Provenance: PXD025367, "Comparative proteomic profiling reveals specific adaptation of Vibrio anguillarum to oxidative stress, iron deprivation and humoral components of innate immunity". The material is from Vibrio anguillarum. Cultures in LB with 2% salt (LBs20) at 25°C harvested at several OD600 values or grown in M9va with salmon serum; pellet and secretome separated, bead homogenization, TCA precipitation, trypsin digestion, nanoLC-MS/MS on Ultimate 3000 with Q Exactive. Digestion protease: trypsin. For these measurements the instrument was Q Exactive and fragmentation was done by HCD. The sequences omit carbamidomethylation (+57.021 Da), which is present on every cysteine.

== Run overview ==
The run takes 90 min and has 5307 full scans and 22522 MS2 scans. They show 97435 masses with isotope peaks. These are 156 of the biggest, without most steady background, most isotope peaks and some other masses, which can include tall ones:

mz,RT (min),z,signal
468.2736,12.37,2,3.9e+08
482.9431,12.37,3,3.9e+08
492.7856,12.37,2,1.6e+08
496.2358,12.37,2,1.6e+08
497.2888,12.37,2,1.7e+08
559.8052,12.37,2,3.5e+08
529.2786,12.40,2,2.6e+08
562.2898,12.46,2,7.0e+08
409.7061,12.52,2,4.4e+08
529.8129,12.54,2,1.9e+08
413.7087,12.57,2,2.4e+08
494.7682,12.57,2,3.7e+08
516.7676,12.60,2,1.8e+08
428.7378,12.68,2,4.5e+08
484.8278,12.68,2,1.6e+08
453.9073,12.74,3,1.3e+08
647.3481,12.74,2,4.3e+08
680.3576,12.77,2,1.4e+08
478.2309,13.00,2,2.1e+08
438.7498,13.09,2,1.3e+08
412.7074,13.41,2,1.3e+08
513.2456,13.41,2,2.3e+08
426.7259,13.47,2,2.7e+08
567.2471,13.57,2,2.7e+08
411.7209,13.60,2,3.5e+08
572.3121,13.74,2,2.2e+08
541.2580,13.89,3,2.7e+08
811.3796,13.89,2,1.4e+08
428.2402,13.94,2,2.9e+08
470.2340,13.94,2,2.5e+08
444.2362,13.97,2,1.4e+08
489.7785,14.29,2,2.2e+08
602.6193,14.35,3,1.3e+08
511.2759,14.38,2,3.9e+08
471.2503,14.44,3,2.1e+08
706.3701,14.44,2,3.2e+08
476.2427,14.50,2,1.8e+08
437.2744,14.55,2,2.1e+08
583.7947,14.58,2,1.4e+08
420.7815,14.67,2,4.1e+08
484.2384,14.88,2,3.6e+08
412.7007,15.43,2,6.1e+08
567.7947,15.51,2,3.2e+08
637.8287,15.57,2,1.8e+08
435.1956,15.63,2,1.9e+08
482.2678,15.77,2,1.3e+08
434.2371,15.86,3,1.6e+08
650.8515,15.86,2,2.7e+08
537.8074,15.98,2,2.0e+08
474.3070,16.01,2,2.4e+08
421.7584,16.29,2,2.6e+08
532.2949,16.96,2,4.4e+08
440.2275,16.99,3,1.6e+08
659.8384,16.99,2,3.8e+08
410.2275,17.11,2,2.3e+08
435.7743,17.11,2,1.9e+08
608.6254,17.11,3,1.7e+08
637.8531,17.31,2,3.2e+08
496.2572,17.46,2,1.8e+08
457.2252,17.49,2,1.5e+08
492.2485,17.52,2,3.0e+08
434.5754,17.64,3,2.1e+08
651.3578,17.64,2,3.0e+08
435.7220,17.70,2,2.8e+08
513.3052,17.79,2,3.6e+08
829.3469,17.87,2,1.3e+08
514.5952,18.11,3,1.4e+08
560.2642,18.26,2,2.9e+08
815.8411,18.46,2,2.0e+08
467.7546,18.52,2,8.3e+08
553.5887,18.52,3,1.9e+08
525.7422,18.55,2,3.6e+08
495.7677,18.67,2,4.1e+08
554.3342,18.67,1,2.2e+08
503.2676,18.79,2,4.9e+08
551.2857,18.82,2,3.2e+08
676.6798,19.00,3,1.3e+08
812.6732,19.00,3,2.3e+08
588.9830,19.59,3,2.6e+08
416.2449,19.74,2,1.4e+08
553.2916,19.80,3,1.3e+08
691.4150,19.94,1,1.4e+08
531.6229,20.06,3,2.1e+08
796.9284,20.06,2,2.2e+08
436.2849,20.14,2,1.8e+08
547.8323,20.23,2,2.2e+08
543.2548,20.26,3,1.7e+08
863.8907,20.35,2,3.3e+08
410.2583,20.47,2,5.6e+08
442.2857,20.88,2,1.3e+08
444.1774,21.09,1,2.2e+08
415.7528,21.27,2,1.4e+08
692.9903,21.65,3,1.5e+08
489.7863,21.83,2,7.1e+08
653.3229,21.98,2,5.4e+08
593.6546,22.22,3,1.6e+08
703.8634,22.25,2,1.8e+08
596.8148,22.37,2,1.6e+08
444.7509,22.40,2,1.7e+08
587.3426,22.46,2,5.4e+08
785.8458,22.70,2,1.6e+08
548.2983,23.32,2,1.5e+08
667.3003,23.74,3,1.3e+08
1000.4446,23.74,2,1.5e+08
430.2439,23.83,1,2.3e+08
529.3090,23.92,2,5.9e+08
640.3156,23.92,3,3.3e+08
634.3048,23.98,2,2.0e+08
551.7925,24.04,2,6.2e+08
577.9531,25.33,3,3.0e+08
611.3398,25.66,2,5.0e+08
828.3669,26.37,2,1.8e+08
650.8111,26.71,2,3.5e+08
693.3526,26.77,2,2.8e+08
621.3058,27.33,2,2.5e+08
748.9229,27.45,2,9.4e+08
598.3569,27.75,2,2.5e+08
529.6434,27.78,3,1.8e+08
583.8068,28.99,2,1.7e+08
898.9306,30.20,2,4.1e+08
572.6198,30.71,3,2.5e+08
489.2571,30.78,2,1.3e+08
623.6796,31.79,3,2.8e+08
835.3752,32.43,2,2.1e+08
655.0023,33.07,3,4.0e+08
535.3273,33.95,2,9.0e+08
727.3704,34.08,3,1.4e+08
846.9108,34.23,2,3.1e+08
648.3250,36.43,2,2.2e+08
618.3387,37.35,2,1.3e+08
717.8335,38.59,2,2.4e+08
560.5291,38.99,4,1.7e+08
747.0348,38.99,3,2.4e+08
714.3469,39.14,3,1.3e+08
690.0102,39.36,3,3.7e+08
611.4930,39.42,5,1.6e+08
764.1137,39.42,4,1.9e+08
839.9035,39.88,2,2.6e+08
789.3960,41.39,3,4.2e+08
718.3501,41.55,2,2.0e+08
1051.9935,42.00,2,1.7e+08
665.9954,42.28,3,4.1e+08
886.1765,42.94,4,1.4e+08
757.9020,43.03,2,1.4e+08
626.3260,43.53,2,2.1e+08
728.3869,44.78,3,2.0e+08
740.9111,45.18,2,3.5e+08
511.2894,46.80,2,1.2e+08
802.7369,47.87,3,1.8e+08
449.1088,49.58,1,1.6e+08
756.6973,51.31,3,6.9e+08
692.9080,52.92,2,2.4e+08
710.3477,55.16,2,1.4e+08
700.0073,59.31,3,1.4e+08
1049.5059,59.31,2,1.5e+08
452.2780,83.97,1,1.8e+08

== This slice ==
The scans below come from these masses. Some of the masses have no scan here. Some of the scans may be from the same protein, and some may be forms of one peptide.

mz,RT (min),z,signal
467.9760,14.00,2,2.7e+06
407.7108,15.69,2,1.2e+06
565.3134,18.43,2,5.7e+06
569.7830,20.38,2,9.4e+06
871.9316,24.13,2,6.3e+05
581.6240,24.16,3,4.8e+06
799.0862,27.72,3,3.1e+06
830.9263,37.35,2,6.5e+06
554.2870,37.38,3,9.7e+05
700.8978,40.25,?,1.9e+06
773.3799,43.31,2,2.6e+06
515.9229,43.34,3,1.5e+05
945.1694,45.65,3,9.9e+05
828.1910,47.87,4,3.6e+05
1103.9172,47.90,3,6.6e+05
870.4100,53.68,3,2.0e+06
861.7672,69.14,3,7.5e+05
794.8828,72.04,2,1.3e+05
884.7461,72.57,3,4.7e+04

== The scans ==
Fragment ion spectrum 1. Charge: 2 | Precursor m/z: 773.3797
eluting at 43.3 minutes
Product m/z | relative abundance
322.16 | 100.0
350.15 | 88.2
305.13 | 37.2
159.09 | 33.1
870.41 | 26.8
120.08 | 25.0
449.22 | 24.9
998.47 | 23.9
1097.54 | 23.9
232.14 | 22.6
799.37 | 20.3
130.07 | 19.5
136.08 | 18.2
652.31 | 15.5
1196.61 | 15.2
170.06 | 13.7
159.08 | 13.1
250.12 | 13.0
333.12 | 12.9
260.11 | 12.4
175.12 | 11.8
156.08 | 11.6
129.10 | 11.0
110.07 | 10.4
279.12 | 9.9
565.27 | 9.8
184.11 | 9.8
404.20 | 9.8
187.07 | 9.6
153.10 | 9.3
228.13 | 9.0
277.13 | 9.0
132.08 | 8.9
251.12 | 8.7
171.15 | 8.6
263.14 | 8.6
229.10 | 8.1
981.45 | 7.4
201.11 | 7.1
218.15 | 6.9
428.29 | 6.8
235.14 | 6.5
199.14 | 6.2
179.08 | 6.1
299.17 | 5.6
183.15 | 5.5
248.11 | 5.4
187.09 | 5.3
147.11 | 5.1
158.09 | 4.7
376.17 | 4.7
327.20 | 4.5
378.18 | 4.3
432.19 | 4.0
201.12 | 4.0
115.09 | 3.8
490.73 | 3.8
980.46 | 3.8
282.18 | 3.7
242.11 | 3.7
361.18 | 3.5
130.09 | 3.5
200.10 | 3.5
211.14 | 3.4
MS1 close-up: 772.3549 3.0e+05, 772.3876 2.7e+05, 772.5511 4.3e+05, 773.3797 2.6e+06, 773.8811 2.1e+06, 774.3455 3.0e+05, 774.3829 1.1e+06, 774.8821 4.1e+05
Shortlist:
1) WYVVQAFSGFEGR (0.99)
Source protein: Transcription termination/antitermination protein NusG (nusG, A0A191W0X6)
Fragment assignments: 175.12 y_1+; 232.14 y_2+; 361.18 y_3+; 565.27 y_5+; 652.31 y_6+; 799.37 y_7+; 870.41 y_8+; 998.47 y_9+; 1097.54 y_10+; 1196.61 y_11+; 350.15 b_2+; 449.22 b_3+; 158.09 y_1-NH3+; 980.46 y_9-H2O+; 981.45 y_9-NH3+; 490.73 y_9-H2O++; 322.16 a_2+; 159.08 int(EG-CO); 171.15 int(VV-CO); 187.07 int(EG); 199.14 int(VV); 200.10 int(QA); 228.13 int(VQ); 235.14 int(YV-CO); 263.14 int(YV); 299.17 int(VQA); 327.20 int(VVQ); 120.08 F immonium; 136.08 Y immonium; 159.09 W immonium

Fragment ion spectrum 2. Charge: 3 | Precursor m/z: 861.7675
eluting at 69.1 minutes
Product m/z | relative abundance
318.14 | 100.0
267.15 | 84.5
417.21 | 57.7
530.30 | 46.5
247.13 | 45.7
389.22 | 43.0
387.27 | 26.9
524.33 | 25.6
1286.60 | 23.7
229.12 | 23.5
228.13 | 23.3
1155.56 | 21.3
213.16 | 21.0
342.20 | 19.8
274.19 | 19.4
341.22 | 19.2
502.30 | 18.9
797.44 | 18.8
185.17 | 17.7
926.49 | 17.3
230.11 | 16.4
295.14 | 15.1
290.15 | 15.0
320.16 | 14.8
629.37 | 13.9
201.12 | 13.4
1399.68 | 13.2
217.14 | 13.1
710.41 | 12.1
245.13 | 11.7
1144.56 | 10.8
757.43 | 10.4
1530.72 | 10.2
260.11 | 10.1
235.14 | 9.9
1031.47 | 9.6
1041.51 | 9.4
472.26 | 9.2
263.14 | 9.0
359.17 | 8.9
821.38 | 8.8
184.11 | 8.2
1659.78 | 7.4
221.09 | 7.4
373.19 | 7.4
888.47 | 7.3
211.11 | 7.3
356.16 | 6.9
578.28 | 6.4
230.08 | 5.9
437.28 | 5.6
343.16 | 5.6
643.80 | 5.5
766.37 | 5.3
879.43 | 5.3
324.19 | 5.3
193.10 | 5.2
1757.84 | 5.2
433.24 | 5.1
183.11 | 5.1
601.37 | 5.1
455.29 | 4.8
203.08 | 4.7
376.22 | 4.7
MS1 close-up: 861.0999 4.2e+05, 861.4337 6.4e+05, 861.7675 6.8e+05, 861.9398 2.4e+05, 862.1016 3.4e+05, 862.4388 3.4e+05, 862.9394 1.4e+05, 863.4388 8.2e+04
Shortlist:
1) FFPGYVLVQMLMNDESWHLVR with an M+2 precursor (0.99)
Source protein: Transcription termination/antitermination protein NusG (nusG, A0A191W0X6)
Fragment assignments: 274.19 y_2+; 387.27 y_3+; 524.33 y_4+; 710.41 y_5+; 797.44 y_6+; 926.49 y_7+; 1041.51 y_8+; 1155.56 y_9+; 578.28 y_9++; 1286.60 y_10+; 643.80 y_10++; 1399.68 y_11+; 1530.72 y_12+; 1757.84 y_14+; 879.43 y_14++; 295.14 b_2+; 821.38 y_13-NH3++; 267.15 a_2+; 318.14 int(PGY); 320.16 int(GYV); 341.22 int(LVQ); 359.17 int(VQM); 373.19 int(QML); 376.22 int(YVL); 417.21 int(PGYV); 433.24 int(GYVL); 472.26 int(LVQM); 530.30 int(PGYVL); 629.37 int(PGYVLV)

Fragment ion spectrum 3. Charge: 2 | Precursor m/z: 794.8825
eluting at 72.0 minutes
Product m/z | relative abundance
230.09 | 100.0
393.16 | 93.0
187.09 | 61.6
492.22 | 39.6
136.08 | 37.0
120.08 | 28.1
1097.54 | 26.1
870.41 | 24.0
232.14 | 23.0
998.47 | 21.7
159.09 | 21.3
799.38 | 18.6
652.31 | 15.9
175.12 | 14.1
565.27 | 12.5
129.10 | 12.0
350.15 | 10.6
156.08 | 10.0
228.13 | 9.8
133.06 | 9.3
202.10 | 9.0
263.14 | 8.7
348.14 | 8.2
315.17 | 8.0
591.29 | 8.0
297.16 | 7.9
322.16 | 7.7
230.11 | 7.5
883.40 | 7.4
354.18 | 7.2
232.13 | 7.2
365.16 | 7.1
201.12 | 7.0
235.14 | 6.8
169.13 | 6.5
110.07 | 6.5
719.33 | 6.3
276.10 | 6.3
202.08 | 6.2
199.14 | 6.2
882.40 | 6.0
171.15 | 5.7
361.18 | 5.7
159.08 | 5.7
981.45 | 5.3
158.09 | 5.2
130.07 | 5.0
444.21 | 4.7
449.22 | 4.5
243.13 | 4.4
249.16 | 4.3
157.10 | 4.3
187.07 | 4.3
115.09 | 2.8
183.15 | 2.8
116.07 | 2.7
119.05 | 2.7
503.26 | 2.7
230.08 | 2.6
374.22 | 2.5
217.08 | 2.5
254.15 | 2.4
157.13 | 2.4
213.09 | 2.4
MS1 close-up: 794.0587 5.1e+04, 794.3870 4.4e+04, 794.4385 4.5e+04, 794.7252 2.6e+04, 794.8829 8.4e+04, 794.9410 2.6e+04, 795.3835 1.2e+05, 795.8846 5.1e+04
Compared with scan 1, this peptide measures about 43.01 Da heavier. Shared peaks include that scan's y_2+, y_3+, y_5+, y_6+, y_7+, y_8+, y_9+ and y_10+. Shifted by that mass: scan 1's b_2+ to 393.16, b_3+ to 492.22.
Shortlist:
1) [Carbamyl]-WYVVQAFSGFEGR (0.90)
Source protein: Transcription termination/antitermination protein NusG (nusG, A0A191W0X6)
Fragment assignments: 175.12 y_1+; 232.14 y_2+; 361.18 y_3+; 565.27 y_5+; 652.31 y_6+; 799.38 y_7+; 870.41 y_8+; 998.47 y_9+; 1097.54 y_10+; 230.09 b_1+; 393.16 b_2+; 492.22 b_3+; 591.29 b_4+; 158.09 y_1-NH3+; 981.45 y_9-NH3+; 202.10 a_1+; 365.16 a_2+; 159.08 int(EG-CO); 171.15 int(VV-CO); 187.07 int(EG); 199.14 int(VV); 228.13 int(VQ); 235.14 int(YV-CO); 263.14 int(YV); 120.08 F immonium; 136.08 Y immonium; 159.09 W immonium

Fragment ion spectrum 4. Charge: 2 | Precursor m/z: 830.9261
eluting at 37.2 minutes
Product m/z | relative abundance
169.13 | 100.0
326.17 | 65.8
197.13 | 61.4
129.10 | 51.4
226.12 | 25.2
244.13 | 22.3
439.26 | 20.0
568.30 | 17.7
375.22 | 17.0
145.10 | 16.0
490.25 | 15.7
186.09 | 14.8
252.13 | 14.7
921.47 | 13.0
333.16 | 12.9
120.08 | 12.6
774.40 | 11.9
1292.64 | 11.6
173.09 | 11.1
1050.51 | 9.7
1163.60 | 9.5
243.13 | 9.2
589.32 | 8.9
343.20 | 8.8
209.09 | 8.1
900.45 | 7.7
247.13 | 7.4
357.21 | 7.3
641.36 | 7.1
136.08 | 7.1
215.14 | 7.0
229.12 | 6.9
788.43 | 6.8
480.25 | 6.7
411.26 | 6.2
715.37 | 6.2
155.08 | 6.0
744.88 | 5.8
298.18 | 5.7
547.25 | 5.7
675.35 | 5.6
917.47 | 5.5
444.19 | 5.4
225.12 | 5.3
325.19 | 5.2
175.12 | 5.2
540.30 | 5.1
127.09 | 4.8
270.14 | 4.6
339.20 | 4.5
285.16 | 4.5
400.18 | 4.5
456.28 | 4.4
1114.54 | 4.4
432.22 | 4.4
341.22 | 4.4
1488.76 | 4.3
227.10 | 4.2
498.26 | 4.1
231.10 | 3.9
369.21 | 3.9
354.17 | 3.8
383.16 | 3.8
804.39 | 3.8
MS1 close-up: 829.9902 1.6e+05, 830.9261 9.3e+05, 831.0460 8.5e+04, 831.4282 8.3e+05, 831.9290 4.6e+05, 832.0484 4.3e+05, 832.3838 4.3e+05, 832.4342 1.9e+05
Shortlist:
1) ATPVELEFGQVDKLD (0.99)
Source protein: Transcription termination/antitermination protein NusG (nusG, A0A191W0X6)
Fragment assignments: 247.13 y_2+; 375.22 y_3+; 490.25 y_4+; 589.32 y_5+; 774.40 y_7+; 921.47 y_8+; 1050.51 y_9+; 1163.60 y_10+; 1292.64 y_11+; 1488.76 y_13+; 744.88 y_13++; 173.09 b_2+; 270.14 b_3+; 369.21 b_4+; 498.26 b_5+; 229.12 y_2-H2O+; 357.21 y_3-H2O+; 155.08 b_2-H2O+; 252.13 b_3-H2O+; 480.25 b_5-H2O+; 145.10 a_2+; 341.22 a_4+; 285.16 int(GQV); 298.18 int(TPV); 326.17 int(PVE); 333.16 int(FGQ); 343.20 int(VDK); 400.18 int(GQVD); 432.22 int(FGQV); 439.26 int(PVEL); 456.28 int(VDKL); 568.30 int(PVELE); 715.37 int(PVELEF); 120.08 F immonium

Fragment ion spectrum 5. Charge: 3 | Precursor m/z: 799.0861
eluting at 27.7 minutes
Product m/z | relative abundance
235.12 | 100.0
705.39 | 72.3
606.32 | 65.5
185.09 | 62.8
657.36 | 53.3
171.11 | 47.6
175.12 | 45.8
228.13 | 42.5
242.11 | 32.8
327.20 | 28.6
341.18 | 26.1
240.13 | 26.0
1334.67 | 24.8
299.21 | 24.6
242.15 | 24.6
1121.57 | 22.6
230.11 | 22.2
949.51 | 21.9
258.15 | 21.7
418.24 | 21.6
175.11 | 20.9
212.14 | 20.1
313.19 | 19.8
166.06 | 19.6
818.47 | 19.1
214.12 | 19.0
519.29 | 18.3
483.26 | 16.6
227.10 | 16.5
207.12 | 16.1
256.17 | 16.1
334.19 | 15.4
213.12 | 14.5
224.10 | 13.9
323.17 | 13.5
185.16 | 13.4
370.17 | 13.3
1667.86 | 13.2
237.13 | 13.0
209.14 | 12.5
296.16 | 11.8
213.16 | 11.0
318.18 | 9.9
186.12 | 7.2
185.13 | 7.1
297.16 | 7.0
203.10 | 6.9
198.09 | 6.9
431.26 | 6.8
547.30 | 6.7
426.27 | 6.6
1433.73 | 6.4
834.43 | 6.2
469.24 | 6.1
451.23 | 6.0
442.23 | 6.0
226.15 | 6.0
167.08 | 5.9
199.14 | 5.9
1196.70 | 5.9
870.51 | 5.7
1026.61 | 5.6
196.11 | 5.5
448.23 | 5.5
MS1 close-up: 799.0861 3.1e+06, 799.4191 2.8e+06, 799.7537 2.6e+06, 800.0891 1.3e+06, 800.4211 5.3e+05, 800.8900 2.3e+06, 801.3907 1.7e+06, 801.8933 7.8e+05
Shortlist:
1) VGTTGAIQPHVNVGDMIVSTGSVR (0.99)
Source protein: Uridine phosphorylase (udp, A0ABD4QQD4)
Fragment assignments: 175.12 y_1+; 418.24 y_4+; 519.29 y_5+; 606.32 y_6+; 705.39 y_7+; 818.47 y_8+; 949.51 y_9+; 1121.57 y_11+; 1334.67 y_13+; 1433.73 y_14+; 1667.86 y_16+; 834.43 y_16++; 258.15 b_3+; 240.13 b_3-H2O+; 341.18 b_4-H2O+; 469.24 b_6-H2O+; 657.36 b_14-H2O++; 230.11 int(TGA); 242.15 int(GAI); 313.19 int(AIQ); 334.19 int(PHV); 448.23 int(PHVN); 547.30 int(PHVNV)

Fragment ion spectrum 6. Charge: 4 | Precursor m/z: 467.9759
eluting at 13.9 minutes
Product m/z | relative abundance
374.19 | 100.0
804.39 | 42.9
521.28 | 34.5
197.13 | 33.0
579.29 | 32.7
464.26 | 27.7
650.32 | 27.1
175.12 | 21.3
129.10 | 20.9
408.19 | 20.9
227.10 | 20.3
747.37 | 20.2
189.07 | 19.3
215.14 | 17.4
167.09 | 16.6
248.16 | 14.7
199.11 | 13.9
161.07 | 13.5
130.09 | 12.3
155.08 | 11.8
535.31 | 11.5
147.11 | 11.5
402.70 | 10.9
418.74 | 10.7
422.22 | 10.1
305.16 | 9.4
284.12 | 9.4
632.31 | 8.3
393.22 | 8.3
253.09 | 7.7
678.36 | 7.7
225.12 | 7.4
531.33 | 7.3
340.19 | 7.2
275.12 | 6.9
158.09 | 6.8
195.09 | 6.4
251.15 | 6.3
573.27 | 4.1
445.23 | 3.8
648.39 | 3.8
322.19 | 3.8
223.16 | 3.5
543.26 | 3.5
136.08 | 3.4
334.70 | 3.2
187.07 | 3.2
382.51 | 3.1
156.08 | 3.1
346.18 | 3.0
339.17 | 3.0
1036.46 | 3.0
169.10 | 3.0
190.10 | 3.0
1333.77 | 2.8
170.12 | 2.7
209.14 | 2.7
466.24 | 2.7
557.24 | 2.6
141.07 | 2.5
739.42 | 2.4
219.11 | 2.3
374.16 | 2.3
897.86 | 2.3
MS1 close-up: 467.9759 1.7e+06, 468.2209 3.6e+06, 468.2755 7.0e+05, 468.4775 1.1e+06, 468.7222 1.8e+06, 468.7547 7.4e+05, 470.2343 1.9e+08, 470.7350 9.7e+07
Shortlist: no confident match

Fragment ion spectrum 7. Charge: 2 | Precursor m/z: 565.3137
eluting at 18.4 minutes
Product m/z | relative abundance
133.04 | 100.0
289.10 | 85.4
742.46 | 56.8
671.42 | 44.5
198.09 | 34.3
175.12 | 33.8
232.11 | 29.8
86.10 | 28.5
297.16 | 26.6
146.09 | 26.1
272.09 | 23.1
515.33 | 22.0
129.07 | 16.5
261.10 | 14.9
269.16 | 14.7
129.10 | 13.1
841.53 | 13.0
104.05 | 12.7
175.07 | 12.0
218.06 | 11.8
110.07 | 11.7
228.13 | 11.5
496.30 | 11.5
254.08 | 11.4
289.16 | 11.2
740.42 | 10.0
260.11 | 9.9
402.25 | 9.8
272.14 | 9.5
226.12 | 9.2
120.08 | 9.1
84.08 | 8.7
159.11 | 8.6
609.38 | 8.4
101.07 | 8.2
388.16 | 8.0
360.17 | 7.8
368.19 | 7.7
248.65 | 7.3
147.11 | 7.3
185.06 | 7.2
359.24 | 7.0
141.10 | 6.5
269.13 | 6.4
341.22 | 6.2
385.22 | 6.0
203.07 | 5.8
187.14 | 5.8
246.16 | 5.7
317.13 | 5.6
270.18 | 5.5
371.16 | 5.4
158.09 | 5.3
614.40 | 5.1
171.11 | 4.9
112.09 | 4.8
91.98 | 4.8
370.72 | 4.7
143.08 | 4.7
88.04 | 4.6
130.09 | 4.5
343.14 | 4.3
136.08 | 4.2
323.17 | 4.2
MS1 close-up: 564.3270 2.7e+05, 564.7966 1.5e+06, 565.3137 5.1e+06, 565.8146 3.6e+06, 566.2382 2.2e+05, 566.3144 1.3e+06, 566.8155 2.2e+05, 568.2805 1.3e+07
Shortlist:
1) AGCVAGVIINR (0.99)
Source protein: Uridine phosphorylase (udp, A0ABD4QQD4)
Fragment assignments: 175.12 y_1+; 289.16 y_2+; 402.25 y_3+; 515.33 y_4+; 614.40 y_5+; 671.42 y_6+; 742.46 y_7+; 841.53 y_8+; 129.07 b_2+; 289.10 b_3+; 388.16 b_4+; 158.09 y_1-NH3+; 272.14 y_2-NH3+; 385.22 y_3-NH3+; 101.07 a_2+; 261.10 a_3+; 360.17 a_4+; 171.11 int(VA); 218.06 int(GC); 228.13 int(IN); 232.11 int(CV-CO); 260.11 int(CV); 270.18 int(GVI); 317.13 int(GCV); 341.22 int(IIN); 86.10 L/I immonium; 112.09 R-NH3 immonium; 133.04 C(cam) immonium

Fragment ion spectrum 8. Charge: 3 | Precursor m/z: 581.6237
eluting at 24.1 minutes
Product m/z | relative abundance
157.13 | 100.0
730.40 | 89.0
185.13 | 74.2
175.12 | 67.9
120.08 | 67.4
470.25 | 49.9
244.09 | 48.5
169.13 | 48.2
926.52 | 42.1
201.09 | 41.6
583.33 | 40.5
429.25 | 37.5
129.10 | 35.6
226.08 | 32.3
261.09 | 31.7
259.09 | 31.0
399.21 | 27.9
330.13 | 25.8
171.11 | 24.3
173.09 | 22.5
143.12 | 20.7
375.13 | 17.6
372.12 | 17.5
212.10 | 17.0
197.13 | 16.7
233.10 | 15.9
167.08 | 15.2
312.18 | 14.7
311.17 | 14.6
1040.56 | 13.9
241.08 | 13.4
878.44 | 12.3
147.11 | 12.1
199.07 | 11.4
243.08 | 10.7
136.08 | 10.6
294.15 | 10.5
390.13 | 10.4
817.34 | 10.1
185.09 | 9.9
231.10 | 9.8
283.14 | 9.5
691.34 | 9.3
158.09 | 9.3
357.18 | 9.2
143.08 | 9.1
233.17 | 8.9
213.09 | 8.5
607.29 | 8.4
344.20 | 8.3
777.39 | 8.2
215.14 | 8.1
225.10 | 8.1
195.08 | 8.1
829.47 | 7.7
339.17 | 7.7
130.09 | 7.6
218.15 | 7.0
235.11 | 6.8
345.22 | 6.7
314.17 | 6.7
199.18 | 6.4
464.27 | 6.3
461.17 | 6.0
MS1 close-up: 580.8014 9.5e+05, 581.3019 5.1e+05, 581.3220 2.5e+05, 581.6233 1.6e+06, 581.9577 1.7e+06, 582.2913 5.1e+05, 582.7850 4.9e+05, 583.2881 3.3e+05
Shortlist:
1) IAEEMENPVFLASHR (0.99)
Source protein: Uridine phosphorylase (udp, A0ABD4QQD4)
Fragment assignments: 175.12 y_1+; 312.18 y_2+; 399.21 y_3+; 470.25 y_4+; 583.33 y_5+; 730.40 y_6+; 829.47 y_7+; 926.52 y_8+; 1040.56 y_9+; 185.13 b_2+; 314.17 b_3+; 817.34 b_7+; 158.09 y_1-NH3+; 157.13 a_2+; 169.13 int(PV-CO); 173.09 int(AE-CO); 197.13 int(PV); 201.09 int(AE); 212.10 int(NP); 225.10 int(SH); 226.08 int(EN-H2O); 231.10 int(EE-CO); 233.10 int(EM-CO); 241.08 int(EE-H2O); 243.08 int(EM-H2O); 244.09 int(EN); 259.09 int(EE); 261.09 int(EM); 311.17 int(NPV); 330.13 int(AEE); 344.20 int(PVF); 372.12 int(EEM-H2O); 375.13 int(MEN); 390.13 int(EEM); 461.17 int(AEEM); 120.08 F immonium

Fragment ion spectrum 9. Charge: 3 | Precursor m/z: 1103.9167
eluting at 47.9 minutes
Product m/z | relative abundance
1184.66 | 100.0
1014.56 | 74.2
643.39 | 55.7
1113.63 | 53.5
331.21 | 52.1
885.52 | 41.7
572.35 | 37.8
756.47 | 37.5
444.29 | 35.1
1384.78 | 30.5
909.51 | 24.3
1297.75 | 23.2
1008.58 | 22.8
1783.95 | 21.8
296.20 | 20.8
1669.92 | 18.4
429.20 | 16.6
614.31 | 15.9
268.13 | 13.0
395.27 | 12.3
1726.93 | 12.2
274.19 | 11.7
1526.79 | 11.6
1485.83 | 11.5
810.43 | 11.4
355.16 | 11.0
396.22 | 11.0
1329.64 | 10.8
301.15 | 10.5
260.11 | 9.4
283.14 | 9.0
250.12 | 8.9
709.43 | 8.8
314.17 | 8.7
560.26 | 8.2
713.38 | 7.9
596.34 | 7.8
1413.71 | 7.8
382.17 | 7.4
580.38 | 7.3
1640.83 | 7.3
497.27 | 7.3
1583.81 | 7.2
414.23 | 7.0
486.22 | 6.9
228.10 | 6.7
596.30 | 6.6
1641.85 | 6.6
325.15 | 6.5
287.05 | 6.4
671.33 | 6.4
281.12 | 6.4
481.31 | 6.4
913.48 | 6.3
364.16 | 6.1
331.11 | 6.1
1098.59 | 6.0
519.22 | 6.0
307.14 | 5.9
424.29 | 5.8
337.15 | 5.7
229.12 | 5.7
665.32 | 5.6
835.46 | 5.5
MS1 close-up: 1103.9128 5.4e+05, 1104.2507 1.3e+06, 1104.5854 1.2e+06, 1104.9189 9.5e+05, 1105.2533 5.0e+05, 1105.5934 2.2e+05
Shortlist:
1) AELDGKPVVVCSTGIGGPSTSIAVEELAQLGVR (0.99)
Source protein: Uridine phosphorylase (udp, A0ABD4QQD4)
Fragment assignments: 274.19 y_2+; 331.21 y_3+; 444.29 y_4+; 572.35 y_5+; 643.39 y_6+; 756.47 y_7+; 885.52 y_8+; 1014.56 y_9+; 1113.63 y_10+; 1184.66 y_11+; 1297.75 y_12+; 1384.78 y_13+; 1485.83 y_14+; 1669.92 y_16+; 835.46 y_16++; 1726.93 y_17+; 1783.95 y_18+; 314.17 b_3+; 429.20 b_4+; 486.22 b_5+; 614.31 b_6+; 810.43 b_8+; 909.51 b_9+; 1008.58 b_10+; 1413.71 b_14+; 1526.79 b_15+; 1583.81 b_16+; 1640.83 b_17+; 596.30 b_6-H2O+; 229.12 int(LD); 260.11 int(VC); 296.20 int(PVV); 301.15 int(DGK); 395.27 int(PVVV); 414.23 int(LDGK); 424.29 int(KPVV)

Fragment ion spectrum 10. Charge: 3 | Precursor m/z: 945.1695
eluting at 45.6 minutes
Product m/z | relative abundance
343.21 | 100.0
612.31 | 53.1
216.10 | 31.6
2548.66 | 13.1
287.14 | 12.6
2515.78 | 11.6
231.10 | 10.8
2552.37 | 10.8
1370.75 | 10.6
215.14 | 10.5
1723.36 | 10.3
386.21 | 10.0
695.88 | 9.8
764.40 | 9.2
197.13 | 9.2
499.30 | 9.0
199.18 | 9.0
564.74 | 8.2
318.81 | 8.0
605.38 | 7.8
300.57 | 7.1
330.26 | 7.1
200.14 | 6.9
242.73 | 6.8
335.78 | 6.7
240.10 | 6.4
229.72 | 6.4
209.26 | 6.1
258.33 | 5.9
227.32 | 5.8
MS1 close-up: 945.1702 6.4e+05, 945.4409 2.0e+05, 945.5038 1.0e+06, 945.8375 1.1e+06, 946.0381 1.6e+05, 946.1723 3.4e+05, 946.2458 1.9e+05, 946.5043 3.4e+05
Shortlist:
1) SQAVFHLGVTEADLNGATLAIIPGDPAR (0.60)
Source protein: Uridine phosphorylase (udp, A0ABD4QQD4), if the peptide is right
Fragment assignments: 343.21 y_3+; 612.31 y_6+; 216.10 b_2+; 287.14 b_3+; 197.13 int(TL-H2O); 215.14 int(TL); 231.10 int(TE)

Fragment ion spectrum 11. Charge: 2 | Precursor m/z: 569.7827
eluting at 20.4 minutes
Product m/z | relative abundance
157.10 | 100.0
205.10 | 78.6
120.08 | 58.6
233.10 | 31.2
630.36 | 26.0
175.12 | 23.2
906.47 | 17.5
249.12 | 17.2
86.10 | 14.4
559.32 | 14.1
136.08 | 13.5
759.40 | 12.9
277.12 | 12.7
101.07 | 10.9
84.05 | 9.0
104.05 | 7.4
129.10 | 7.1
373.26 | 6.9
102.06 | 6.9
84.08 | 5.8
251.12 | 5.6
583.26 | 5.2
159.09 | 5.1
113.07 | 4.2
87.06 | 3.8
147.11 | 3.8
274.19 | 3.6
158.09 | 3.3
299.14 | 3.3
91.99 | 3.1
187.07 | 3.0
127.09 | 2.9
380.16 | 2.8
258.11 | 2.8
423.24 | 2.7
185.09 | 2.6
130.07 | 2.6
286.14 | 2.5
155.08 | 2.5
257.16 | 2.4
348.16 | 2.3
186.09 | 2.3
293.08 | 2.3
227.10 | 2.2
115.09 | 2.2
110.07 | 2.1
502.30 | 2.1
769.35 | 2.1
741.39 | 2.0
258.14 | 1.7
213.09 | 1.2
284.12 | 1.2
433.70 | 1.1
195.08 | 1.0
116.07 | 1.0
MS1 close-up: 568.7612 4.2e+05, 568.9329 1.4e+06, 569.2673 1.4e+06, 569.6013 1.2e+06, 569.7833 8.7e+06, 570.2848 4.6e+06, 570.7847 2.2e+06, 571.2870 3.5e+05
Shortlist:
1) TMFEAGEVVR (0.99)
Source protein: Transcription termination/antitermination protein NusG (nusG, A0A191W0X6)
Fragment assignments: 175.12 y_1+; 274.19 y_2+; 373.26 y_3+; 502.30 y_4+; 559.32 y_5+; 630.36 y_6+; 759.40 y_7+; 906.47 y_8+; 233.10 b_2+; 380.16 b_3+; 158.09 y_1-NH3+; 257.16 y_2-NH3+; 741.39 y_7-H2O+; 205.10 a_2+; 187.07 int(GE); 249.12 int(FE-CO); 258.11 int(EAG); 277.12 int(FE); 286.14 int(GEV); 348.16 int(FEA); 84.05 E-H2O immonium; 102.06 E immonium; 104.05 M immonium; 120.08 F immonium

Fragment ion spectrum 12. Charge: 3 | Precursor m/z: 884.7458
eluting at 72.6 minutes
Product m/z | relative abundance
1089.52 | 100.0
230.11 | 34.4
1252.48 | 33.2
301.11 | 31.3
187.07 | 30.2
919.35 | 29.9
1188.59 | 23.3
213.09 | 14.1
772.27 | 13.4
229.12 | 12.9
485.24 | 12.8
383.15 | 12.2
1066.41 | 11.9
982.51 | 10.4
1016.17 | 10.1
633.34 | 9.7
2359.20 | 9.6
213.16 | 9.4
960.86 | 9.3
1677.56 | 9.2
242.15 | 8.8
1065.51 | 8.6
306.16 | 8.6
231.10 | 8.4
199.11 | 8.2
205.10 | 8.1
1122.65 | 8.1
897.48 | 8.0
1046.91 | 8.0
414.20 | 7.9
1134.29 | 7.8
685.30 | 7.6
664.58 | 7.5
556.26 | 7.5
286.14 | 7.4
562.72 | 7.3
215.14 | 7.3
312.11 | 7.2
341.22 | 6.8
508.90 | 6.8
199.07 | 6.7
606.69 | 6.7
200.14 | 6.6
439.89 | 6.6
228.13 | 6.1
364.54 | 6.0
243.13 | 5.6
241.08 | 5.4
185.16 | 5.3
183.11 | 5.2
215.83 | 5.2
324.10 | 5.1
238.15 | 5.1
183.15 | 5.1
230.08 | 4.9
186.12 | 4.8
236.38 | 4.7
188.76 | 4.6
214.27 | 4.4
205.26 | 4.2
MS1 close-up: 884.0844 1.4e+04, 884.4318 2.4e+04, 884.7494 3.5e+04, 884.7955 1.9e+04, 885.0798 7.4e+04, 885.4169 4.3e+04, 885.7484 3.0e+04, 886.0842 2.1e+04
Shortlist:
1) [Carbamyl]-MHAMEEFFGEVLVPTEEVVEMR (0.40)
Source protein: Transcription termination/antitermination protein NusG (nusG, A0A191W0X6), if the peptide is right
Fragment assignments: 306.16 y_2+; 633.34 y_5+; 1089.52 y_9+; 1188.59 y_10+; 312.11 b_2+; 383.15 b_3+; 772.27 b_6+; 919.35 b_7+; 1066.41 b_8+; 1252.48 b_10+; 286.14 int(GEV); 556.26 int(PTEEV)

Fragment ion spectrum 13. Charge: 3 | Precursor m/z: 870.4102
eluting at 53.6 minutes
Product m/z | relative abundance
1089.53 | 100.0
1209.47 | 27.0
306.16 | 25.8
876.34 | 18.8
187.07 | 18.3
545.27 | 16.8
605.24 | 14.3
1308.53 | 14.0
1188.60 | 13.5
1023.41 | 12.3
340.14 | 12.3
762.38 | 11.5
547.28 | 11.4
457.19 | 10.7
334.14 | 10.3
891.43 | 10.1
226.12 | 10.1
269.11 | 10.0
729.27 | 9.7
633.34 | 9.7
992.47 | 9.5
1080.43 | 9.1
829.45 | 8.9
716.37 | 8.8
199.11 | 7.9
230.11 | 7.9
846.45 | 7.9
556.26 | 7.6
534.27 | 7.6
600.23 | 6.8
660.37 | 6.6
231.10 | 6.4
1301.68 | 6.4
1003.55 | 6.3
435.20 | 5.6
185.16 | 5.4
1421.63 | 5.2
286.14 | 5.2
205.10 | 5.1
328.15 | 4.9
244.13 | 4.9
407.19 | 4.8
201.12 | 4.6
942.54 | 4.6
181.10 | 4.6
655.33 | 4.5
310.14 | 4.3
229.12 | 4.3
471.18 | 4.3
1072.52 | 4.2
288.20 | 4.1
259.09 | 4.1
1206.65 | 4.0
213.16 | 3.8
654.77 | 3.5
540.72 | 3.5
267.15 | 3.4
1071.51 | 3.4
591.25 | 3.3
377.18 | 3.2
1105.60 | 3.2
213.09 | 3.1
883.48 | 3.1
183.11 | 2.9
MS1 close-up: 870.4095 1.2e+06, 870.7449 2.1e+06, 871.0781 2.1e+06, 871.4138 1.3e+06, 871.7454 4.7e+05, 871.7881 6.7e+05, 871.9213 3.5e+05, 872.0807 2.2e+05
Shortlist:
1) MHAMEEFFGEVLVPTEEVVEMR (0.99)
Source protein: Transcription termination/antitermination protein NusG (nusG, A0A191W0X6)
Fragment assignments: 306.16 y_2+; 435.20 y_3+; 534.27 y_4+; 633.34 y_5+; 762.38 y_6+; 891.43 y_7+; 992.47 y_8+; 1089.53 y_9+; 545.27 y_9++; 1188.60 y_10+; 1301.68 y_11+; 269.11 b_2+; 340.14 b_3+; 471.18 b_4+; 600.23 b_5+; 729.27 b_6+; 876.34 b_7+; 1023.41 b_8+; 1080.43 b_9+; 540.72 b_9++; 1209.47 b_10+; 605.24 b_10++; 1308.53 b_11+; 654.77 b_11++; 1421.63 b_12+; 1071.51 y_9-H2O+; 181.10 int(PT-H2O); 185.16 int(VL-CO); 187.07 int(GE); 199.11 int(PT); 201.12 int(EV-CO); 205.10 int(FG); 213.09 int(TE-H2O); 213.16 int(VL); 229.12 int(EV); 231.10 int(TE); 259.09 int(EE); 286.14 int(GEV); 310.14 int(PTE-H2O); 328.15 int(PTE); 334.14 int(FGE); 457.19 int(PTEE); 556.26 int(PTEEV); 655.33 int(PTEEVV); 1072.52 y_9-H2O+ isotope

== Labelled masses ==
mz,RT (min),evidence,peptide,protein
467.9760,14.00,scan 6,unknown,-
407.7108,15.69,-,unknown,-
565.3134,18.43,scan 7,AGCVAGVIINR,udp
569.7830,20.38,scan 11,TMFEAGEVVR,nusG
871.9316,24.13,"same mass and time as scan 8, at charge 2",IAEEMENPVFLASHR,udp
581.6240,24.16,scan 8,IAEEMENPVFLASHR,udp
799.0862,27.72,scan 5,VGTTGAIQPHVNVGDMIVSTGSVR,udp
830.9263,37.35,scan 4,ATPVELEFGQVDKLD,nusG
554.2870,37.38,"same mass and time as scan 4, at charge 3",ATPVELEFGQVDKLD,nusG
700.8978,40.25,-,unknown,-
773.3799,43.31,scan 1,WYVVQAFSGFEGR,nusG
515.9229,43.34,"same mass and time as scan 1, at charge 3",WYVVQAFSGFEGR,nusG
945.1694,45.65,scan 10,SQAVFHLGVTEADLNGATLAIIPGDPAR (uncertain),"udp, if the peptide is right"
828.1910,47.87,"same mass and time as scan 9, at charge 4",AELDGKPVVVCSTGIGGPSTSIAVEELAQLGVR,udp
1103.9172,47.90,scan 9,AELDGKPVVVCSTGIGGPSTSIAVEELAQLGVR,udp
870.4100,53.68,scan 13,MHAMEEFFGEVLVPTEEVVEMR,nusG
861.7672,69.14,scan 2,FFPGYVLVQMLMNDESWHLVR with an M+2 precursor,nusG
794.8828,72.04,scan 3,[Carbamyl]-WYVVQAFSGFEGR,nusG
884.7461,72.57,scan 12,[Carbamyl]-MHAMEEFFGEVLVPTEEVVEMR (only a guess),"nusG, if the peptide is right"

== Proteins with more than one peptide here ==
- Scans 1, 2, 3, 4, 11 and 13: 5 peptides of Transcription termination/antitermination protein NusG (nusG, A0A191W0X6). These scans cover residues 9-21, 32-53, 64-84, 126-135 and 168-182 of its 182 residues. Scan 12 may belong here too.
- Scans 5, 7, 8 and 9: 4 peptides of Uridine phosphorylase (udp, A0ABD4QQD4). These scans cover residues 33-47, 54-86, 91-114 and 212-222 of its 252 residues. Scan 10 may belong here too.